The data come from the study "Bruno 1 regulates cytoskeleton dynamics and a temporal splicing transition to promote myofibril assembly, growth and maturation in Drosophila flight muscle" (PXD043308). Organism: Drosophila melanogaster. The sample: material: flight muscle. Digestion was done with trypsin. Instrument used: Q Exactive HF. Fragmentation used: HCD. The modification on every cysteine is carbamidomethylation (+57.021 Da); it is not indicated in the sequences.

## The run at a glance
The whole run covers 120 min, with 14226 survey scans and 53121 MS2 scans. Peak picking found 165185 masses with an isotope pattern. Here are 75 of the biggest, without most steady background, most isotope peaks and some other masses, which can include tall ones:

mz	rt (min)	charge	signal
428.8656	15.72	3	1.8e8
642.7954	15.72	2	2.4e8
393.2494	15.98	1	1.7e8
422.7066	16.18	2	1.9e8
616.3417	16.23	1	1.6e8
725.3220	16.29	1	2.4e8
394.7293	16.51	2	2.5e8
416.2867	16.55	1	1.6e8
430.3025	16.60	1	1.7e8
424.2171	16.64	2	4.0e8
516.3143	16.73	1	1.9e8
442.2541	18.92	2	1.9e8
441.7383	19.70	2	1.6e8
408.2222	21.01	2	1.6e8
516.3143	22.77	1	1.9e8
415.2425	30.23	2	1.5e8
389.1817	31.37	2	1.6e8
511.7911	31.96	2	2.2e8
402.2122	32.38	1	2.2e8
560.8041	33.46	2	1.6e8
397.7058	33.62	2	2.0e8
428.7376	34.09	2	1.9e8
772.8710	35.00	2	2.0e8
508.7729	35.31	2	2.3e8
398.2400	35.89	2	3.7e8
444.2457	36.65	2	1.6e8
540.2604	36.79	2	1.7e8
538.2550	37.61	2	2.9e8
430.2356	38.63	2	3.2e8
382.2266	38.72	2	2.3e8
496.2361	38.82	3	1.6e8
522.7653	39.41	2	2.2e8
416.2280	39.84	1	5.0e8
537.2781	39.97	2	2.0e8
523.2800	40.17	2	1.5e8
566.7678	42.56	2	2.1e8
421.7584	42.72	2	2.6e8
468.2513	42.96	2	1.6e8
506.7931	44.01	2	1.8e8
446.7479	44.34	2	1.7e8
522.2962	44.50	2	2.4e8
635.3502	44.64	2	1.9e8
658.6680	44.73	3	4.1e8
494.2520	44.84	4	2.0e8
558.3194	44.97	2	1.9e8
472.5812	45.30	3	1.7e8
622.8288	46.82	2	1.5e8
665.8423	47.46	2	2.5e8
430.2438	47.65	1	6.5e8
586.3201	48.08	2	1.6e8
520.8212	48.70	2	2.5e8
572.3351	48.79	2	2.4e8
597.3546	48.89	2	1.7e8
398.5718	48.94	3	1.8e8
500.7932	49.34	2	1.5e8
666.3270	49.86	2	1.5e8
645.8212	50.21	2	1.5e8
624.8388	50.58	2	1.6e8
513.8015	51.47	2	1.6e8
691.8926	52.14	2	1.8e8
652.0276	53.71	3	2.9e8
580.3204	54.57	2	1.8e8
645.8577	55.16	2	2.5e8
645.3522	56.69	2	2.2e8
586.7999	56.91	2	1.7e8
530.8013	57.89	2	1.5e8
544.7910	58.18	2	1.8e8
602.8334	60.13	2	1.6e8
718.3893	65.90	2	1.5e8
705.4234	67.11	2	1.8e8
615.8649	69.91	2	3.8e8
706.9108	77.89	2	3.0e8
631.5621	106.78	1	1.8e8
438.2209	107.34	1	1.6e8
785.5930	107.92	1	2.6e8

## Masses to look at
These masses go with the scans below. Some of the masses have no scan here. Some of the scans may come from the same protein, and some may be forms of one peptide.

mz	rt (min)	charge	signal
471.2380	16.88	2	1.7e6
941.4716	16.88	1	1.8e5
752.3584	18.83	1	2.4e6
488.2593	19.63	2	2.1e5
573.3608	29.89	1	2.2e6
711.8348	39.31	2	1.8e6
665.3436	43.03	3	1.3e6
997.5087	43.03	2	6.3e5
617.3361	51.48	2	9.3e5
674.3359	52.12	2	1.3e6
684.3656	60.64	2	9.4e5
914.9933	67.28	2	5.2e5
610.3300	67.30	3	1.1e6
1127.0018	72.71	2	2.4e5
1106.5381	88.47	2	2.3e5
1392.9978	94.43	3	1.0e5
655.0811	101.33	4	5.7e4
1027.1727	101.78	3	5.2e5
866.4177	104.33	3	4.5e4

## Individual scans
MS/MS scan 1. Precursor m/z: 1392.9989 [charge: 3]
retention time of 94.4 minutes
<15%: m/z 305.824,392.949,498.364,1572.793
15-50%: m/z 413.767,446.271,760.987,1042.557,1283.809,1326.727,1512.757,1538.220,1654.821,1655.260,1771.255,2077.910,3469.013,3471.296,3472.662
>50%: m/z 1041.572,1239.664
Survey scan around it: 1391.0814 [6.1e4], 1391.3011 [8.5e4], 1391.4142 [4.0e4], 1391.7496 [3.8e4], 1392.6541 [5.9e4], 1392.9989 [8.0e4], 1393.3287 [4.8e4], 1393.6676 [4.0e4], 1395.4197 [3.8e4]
Fragment matches:
446.271: y4
1041.572: y9
1239.664: y11
1326.727: y12
3472.662: b29
Ranked matches:
- NLIDEDCNNQWPDILQFLFQCANSPTPQLQESALR picked at isotope +2 (45%)
- NLIDEDCNNQWPDILQFLFQCAN(deam)SPTPQLQESALR picked at isotope +1 (5%)
Deamidation and a 13C precursor both add about 1 Da.
Source protein: FI07923p (Karybeta3, Q9VN44), if the peptide is right

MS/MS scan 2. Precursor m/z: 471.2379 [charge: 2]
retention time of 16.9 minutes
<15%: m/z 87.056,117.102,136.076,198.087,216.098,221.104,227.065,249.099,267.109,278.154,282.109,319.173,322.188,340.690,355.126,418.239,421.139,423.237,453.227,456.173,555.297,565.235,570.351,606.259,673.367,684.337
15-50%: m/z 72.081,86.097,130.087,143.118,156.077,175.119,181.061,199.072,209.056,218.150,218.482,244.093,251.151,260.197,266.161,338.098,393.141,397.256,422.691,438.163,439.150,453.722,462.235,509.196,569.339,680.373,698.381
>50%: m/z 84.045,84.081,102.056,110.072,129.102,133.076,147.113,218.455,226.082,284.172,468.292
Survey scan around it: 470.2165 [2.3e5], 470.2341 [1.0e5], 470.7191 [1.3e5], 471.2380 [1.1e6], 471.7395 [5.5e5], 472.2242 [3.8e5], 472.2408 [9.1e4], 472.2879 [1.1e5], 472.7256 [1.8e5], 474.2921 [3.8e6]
Fragment matches:
147.113: y1
284.172: y2
397.256: y3
468.292: y4
569.339: y5
698.381: y6
244.093: b2
129.102: y1-18
130.087: y1-17
266.161: y2-18
680.373: y6-18
340.690: y6-18^2+
226.082: b2-18
227.065: b2-17
355.126: b3-18
456.173: b4-18
102.056: a1
216.098: a2
462.235: p-18^2+
251.151: IH internal
322.188: AIH internal
423.237: TAIH internal
84.045: imm. E-18
84.081: imm. K-17
86.097: imm. L/I
87.056: imm. N
110.072: imm. H
Ranked matches:
- ENETAIHK (99%)
Source protein: FI07923p (Karybeta3, Q9VN44)

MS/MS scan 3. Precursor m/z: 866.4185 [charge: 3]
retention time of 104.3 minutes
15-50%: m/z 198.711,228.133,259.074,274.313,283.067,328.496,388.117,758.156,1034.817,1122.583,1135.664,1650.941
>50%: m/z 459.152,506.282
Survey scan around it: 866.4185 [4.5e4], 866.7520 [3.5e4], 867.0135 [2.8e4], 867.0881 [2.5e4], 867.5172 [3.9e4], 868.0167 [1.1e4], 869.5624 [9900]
Fragment matches:
506.282: y4
259.074: b2
388.117: b3
459.152: b4
228.133: LN internal
Ranked matches:
- (pyro)-QM(ox)EAILDEVMSGVLNFLSDPHPR (60%)
Source protein: FI07923p (Karybeta3, Q9VN44), if the peptide is right

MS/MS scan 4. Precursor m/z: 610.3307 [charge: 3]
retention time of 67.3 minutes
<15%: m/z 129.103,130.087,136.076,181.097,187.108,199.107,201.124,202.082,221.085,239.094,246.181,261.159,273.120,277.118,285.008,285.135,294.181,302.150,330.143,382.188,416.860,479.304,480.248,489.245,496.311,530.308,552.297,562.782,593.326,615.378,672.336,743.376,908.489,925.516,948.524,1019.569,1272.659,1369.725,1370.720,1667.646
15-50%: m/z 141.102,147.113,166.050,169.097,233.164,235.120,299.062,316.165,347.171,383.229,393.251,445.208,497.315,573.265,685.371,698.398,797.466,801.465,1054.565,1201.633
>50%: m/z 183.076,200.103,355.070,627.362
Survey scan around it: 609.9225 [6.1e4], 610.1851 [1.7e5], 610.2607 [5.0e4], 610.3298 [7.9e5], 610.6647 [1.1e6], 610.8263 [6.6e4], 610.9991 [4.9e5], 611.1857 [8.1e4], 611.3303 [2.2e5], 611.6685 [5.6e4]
Fragment matches:
147.113: y1
246.181: y2
393.251: y3
530.308: y4
627.362: y5
698.398: y6
797.466: y7
925.516: y8
1054.565: y9
1201.633: y10
1272.659: y11
1369.725: y12
685.371: y12^2+
200.103: b2
347.171: b3
129.103: y1-18
130.087: y1-17
908.489: y8-17
183.076: b2-17
330.143: b3-17
141.102: PA-28 internal
169.097: PA internal
233.164: FL-28 internal
235.120: PH internal
261.159: FL internal
277.118: FE internal
285.135: HF internal
316.165: PAF internal
382.188: PHF internal
445.208: PAFE internal
573.265: PAFEQ internal
672.336: PAFEQV internal
1370.720: y12 M+1
Ranked matches:
- AQFLPAFEQVAPHFVK (99%)
Source protein: FI07923p (Karybeta3, Q9VN44)
Probable co-eluting peptide: SNAFWLEVVR/2 at m/z 610.83, with b2 202.082, b3 273.120, y5 615.378, y6 801.465, y7 948.524, y8 1019.569

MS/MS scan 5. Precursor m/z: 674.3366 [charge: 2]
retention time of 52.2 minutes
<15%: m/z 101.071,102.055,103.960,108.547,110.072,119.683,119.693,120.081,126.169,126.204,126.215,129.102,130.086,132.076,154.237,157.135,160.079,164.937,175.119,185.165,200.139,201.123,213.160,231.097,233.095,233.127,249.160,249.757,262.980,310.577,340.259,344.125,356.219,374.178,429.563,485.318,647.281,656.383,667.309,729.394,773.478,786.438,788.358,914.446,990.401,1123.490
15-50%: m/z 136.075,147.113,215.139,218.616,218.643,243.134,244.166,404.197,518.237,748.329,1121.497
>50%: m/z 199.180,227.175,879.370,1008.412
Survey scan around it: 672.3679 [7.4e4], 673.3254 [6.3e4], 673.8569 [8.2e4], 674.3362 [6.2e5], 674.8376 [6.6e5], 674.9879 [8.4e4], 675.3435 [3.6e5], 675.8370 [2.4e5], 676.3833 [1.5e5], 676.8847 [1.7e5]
Fragment matches:
147.113: y1
244.166: y2
404.197: y3
518.237: y4
647.281: y5
748.329: y6
879.370: y7
1008.412: y8
1121.497: y9
227.175: b2
340.259: b3
129.102: y1-18
130.086: y1-17
990.401: y8-18
199.180: a2
215.139: IE-28 internal
231.097: TE internal
233.095: MT internal
243.134: IE internal
356.219: LIE internal
102.055: imm. E
Ranked matches:
- LLIEMTENCPK (99%)
Source protein: FI07923p (Karybeta3, Q9VN44)

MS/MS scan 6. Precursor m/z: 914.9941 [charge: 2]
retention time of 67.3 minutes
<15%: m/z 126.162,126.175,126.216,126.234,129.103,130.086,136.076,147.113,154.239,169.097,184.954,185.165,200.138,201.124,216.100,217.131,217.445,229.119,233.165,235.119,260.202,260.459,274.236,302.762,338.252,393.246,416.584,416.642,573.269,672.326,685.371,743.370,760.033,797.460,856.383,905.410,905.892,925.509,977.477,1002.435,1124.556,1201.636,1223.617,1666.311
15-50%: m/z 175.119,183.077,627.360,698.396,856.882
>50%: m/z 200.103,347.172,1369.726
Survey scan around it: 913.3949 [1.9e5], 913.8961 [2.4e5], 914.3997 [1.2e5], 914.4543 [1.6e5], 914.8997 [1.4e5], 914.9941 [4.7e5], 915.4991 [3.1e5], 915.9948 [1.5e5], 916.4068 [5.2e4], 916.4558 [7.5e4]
Same neutral mass as scan 4, in a different charge state and at about the same time. Shared peaks include that scan's y1, y3, y5, y6, y7, y10, y12 and y12^2+.
Fragment matches:
147.113: y1
393.246: y3
627.360: y5
698.396: y6
797.460: y7
1201.636: y10
1369.726: y12
685.371: y12^2+
200.103: b2
347.172: b3
129.103: y1-18
130.086: y1-17
183.077: b2-17
169.097: PA internal
235.119: PH internal
573.269: PAFEQ internal
Ranked matches:
- AQFLPAFEQVAPHFVK (99%)
Source protein: FI07923p (Karybeta3, Q9VN44)

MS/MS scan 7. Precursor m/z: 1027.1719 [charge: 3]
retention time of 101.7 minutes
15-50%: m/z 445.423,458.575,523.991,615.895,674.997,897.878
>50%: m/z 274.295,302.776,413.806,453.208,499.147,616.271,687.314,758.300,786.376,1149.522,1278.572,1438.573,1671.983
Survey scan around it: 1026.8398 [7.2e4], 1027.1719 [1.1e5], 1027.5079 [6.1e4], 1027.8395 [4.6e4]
Fragment matches:
453.208: y3
616.271: y4
687.314: y5
786.376: y6
1149.522: y9
1278.572: y10
1438.573: y11
Ranked matches:
- LVLEQVVTTIASVADTCESEFVAYYDR picked at isotope +1 (90%)
Source protein: FI07923p (Karybeta3, Q9VN44)

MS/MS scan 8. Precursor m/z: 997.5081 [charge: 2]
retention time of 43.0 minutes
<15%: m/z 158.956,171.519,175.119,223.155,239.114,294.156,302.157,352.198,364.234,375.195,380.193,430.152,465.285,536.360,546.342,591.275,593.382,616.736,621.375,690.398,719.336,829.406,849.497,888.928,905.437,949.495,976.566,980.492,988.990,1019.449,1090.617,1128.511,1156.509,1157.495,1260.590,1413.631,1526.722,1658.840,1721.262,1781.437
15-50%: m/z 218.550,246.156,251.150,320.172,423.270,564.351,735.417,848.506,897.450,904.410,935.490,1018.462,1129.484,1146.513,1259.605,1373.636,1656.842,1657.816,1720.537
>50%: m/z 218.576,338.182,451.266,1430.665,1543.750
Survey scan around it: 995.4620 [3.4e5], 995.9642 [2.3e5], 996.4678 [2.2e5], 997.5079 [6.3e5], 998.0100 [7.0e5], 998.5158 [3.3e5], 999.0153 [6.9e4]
Fragment matches:
175.119: y1
246.156: y2
375.195: y3
591.275: y5
719.336: y6
904.410: y8
1018.462: y9
1146.513: y10
1259.605: y11
1373.636: y12
1430.665: y13
1543.750: y14
1656.842: y15
897.450: y16^2+
338.182: b3
451.266: b4
564.351: b5
621.375: b6
735.417: b7
848.506: b8
976.566: b9
1090.617: b10
1128.511: y10-18
1129.484: y10-17
1413.631: y13-17
1526.722: y14-17
888.928: y16-17^2+
320.172: b3-18
546.342: b5-18
423.270: a4
536.360: a5
593.382: a6
988.990: p-17^2+
223.155: HL-28 internal
239.114: TH internal
251.150: HL internal
352.198: THL internal
364.234: HLL internal
465.285: THLL internal
Ranked matches:
- VTHLLGNIQNGQQSEEAR (99%)
Source protein: FI07923p (Karybeta3, Q9VN44)

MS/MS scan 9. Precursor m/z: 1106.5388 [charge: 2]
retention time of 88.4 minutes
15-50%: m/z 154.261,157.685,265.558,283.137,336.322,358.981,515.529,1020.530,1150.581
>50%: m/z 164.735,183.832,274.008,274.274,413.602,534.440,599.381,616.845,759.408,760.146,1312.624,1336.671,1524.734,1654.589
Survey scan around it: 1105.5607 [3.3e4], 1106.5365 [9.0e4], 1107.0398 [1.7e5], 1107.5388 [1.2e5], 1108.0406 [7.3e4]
Fragment matches:
599.381: y5
759.408: y6
1150.581: y9
1336.671: y10
1524.734: y12
283.137: b3
Ranked matches:
- GPQYLEGMWMFICPELLK (90%)
Source protein: FI07923p (Karybeta3, Q9VN44)

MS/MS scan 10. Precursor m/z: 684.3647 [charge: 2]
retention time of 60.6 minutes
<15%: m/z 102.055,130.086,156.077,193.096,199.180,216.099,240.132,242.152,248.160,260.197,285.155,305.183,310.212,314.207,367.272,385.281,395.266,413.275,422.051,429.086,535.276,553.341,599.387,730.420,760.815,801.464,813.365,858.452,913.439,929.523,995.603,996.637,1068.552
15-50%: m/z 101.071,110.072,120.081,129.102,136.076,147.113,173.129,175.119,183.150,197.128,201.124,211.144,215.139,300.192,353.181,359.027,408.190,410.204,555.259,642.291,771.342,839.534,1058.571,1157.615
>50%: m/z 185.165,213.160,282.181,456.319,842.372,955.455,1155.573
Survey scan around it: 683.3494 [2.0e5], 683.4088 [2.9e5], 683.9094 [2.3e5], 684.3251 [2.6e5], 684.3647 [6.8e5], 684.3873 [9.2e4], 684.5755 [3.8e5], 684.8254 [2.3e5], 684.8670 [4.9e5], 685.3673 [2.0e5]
Fragment matches:
147.113: y1
248.160: y2
408.190: y3
555.259: y4
642.291: y5
771.342: y6
842.372: y7
955.455: y8
1155.573: y10
213.160: b2
300.192: b3
413.275: b4
129.102: y1-18
130.086: y1-17
282.181: b3-18
395.266: b4-18
185.165: a2
385.281: a4
173.129: SI-28 internal
201.124: SI internal
314.207: SII internal
102.055: imm. E
120.081: imm. F
Ranked matches:
- IVSIIAESFCTK (99%)
Source protein: FI07923p (Karybeta3, Q9VN44)

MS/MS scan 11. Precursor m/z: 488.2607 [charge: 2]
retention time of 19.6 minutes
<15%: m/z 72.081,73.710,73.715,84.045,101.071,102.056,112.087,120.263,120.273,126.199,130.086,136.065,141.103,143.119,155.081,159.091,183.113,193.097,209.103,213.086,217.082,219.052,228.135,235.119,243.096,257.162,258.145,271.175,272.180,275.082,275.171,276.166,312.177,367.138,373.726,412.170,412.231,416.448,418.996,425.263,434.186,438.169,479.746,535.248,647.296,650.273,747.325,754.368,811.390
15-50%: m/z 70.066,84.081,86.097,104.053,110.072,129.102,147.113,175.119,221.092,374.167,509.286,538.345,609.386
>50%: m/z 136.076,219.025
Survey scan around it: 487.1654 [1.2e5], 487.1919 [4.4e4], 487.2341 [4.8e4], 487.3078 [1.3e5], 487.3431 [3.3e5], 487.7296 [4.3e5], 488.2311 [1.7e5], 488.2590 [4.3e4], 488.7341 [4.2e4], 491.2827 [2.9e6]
Fragment matches:
175.119: y1
312.177: y2
425.263: y3
538.345: y4
609.386: y5
373.726: y6^2+
367.138: b3
438.169: b4
479.746: p-17^2+
86.097: imm. L/I
110.072: imm. H
112.087: imm. R-17
Ranked matches:
- DNHAIIHR (99%)
Source protein: Dual specificity mitogen-activated protein kinase kinase dSOR1 (Dsor1, Q24324)

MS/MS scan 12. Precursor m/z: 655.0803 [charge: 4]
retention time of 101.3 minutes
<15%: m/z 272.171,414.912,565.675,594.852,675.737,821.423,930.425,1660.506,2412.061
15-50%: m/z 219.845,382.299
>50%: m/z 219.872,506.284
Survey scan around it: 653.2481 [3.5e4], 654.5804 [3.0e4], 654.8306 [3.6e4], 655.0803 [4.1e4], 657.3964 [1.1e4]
Fragment matches:
272.171: y2
506.284: y4
821.423: y7
930.425: b8
Ranked matches:
- QMEAILDEVM(ox)SGVLNFLSDPHPR picked at isotope +3 (50%)
- QM(ox)EAILDEVMSGVLNFLSDPHPR picked at isotope +3 (5%)
Too few site-determining ions to place the modification firmly.
Source protein: FI07923p (Karybeta3, Q9VN44), if the peptide is right

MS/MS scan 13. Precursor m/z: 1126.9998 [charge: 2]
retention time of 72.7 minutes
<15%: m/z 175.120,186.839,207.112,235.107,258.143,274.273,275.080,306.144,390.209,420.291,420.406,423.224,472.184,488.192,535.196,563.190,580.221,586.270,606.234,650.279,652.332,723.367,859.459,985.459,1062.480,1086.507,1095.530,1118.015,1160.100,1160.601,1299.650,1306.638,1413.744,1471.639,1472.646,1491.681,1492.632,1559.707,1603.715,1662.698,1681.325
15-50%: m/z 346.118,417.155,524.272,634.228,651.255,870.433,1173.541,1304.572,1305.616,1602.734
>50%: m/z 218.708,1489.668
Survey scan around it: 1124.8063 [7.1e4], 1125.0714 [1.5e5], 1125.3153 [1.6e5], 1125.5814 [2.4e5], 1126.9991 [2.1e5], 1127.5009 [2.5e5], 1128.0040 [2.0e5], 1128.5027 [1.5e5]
Fragment matches:
423.224: y3
524.272: y4
652.332: y5
723.367: y6
870.433: y7
985.459: y8
1086.507: y9
1173.541: y10
1304.572: y11
1489.668: y13
1602.734: y14
235.107: b2
306.144: b3
580.221: b5
651.255: b6
258.143: y2-18
1471.639: y13-18
1472.646: y13-17
563.190: b5-17
634.228: b6-17
207.112: a2
275.080: CN internal
346.118: ACN internal
417.155: AACN internal
Ranked matches:
- YAACNAIGQMSTDFAQTFEK (99%)
Source protein: FI07923p (Karybeta3, Q9VN44)

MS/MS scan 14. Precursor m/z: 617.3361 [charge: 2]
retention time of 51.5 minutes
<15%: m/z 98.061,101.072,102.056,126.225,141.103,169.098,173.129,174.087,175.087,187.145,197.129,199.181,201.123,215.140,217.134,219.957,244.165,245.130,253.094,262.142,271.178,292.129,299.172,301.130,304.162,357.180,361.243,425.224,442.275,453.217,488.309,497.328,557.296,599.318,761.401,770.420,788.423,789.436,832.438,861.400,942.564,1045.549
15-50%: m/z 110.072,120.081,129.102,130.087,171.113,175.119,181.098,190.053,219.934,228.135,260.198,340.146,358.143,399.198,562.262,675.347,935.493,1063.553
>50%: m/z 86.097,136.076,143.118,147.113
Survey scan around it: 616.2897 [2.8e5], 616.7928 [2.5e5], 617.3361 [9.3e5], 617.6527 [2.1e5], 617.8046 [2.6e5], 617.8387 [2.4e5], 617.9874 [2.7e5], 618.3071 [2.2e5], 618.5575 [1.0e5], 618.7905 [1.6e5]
Fragment matches:
147.113: y1
262.142: y2
399.198: y3
562.262: y4
675.347: y5
788.423: y6
935.493: y7
1063.553: y9
171.113: b2
228.135: b3
299.172: b4
129.102: y1-18
130.087: y1-17
770.420: y6-18
1045.549: y9-18
143.118: a2
271.178: a4
253.094: HD internal
301.130: YH internal
86.097: imm. L/I
110.072: imm. H
120.081: imm. F
136.076: imm. Y
Ranked matches:
- AVGAFILYHDK (99%)
Source protein: FI07923p (Karybeta3, Q9VN44)

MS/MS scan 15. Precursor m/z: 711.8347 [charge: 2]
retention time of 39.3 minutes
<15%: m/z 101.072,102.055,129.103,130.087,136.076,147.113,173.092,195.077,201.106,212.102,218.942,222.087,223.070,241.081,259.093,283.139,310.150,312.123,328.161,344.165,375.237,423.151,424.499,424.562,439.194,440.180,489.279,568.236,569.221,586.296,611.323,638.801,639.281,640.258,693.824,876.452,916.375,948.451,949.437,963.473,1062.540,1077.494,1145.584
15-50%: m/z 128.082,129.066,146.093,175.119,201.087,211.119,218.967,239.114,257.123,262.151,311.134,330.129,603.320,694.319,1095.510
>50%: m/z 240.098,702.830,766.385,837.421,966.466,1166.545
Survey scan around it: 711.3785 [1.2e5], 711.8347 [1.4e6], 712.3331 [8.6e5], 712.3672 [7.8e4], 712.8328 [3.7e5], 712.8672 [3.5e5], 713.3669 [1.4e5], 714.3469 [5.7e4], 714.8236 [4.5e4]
Fragment matches:
175.119: y1
262.151: y2
375.237: y3
489.279: y4
603.320: y5
766.385: y6
837.421: y7
966.466: y8
1095.510: y9
1166.545: y10
257.123: b2
328.161: b3
586.296: y5-17
948.451: y8-18
949.437: y8-17
1077.494: y9-18
638.801: y11-18^2+
239.114: b2-18
240.098: b2-17
310.150: b3-18
311.134: b3-17
439.194: b4-18
440.180: b4-17
568.236: b5-18
569.221: b5-17
640.258: b6-17
916.375: b8-18
101.072: a1
702.830: p-18^2+
173.092: AE-28 internal
201.087: AE internal
241.081: EE-18 internal
259.093: EE internal
330.129: AEE internal
102.055: imm. E
136.076: imm. Y
Ranked matches:
- QQAEEAYNNLSR (99%)
Source protein: FI07923p (Karybeta3, Q9VN44)

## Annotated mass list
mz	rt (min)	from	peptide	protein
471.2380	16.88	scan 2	ENETAIHK	Karybeta3
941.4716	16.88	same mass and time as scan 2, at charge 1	ENETAIHK	Karybeta3
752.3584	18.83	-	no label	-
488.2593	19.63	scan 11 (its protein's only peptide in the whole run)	DNHAIIHR	Dsor1 (rests on one peptide)
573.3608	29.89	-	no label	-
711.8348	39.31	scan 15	QQAEEAYNNLSR	Karybeta3
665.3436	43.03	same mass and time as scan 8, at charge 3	VTHLLGNIQNGQQSEEAR	Karybeta3
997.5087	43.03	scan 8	VTHLLGNIQNGQQSEEAR	Karybeta3
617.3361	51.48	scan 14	AVGAFILYHDK	Karybeta3
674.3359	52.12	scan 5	LLIEMTENCPK	Karybeta3
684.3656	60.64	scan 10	IVSIIAESFCTK	Karybeta3
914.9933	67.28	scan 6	AQFLPAFEQVAPHFVK	Karybeta3
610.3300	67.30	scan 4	AQFLPAFEQVAPHFVK	Karybeta3
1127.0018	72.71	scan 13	YAACNAIGQMSTDFAQTFEK	Karybeta3
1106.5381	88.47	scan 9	GPQYLEGMWMFICPELLK	Karybeta3
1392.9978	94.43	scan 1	NLIDEDCNNQWPDILQFLFQCANSPTPQLQESALR picked at isotope +2 (only a guess)	Karybeta3, if the peptide is right
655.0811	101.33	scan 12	QMEAILDEVM(ox)SGVLNFLSDPHPR picked at isotope +3 (uncertain)	Karybeta3, if the peptide is right
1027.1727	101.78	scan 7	LVLEQVVTTIASVADTCESEFVAYYDR picked at isotope +1	Karybeta3
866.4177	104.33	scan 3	(pyro)-QM(ox)EAILDEVMSGVLNFLSDPHPR (uncertain)	Karybeta3, if the peptide is right

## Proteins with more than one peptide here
- Scans 2, 4, 5, 6, 7, 8, 9, 10, 13, 14 and 15: 10 peptides of FI07923p (Karybeta3, Q9VN44). These scans cover residues 24-35, 39-56, 193-211, 239-249, 418-437, 508-534, 739-756, 856-871 and 1040-1051 of its 1105 residues. Scans 1, 3 and 12 may belong here too.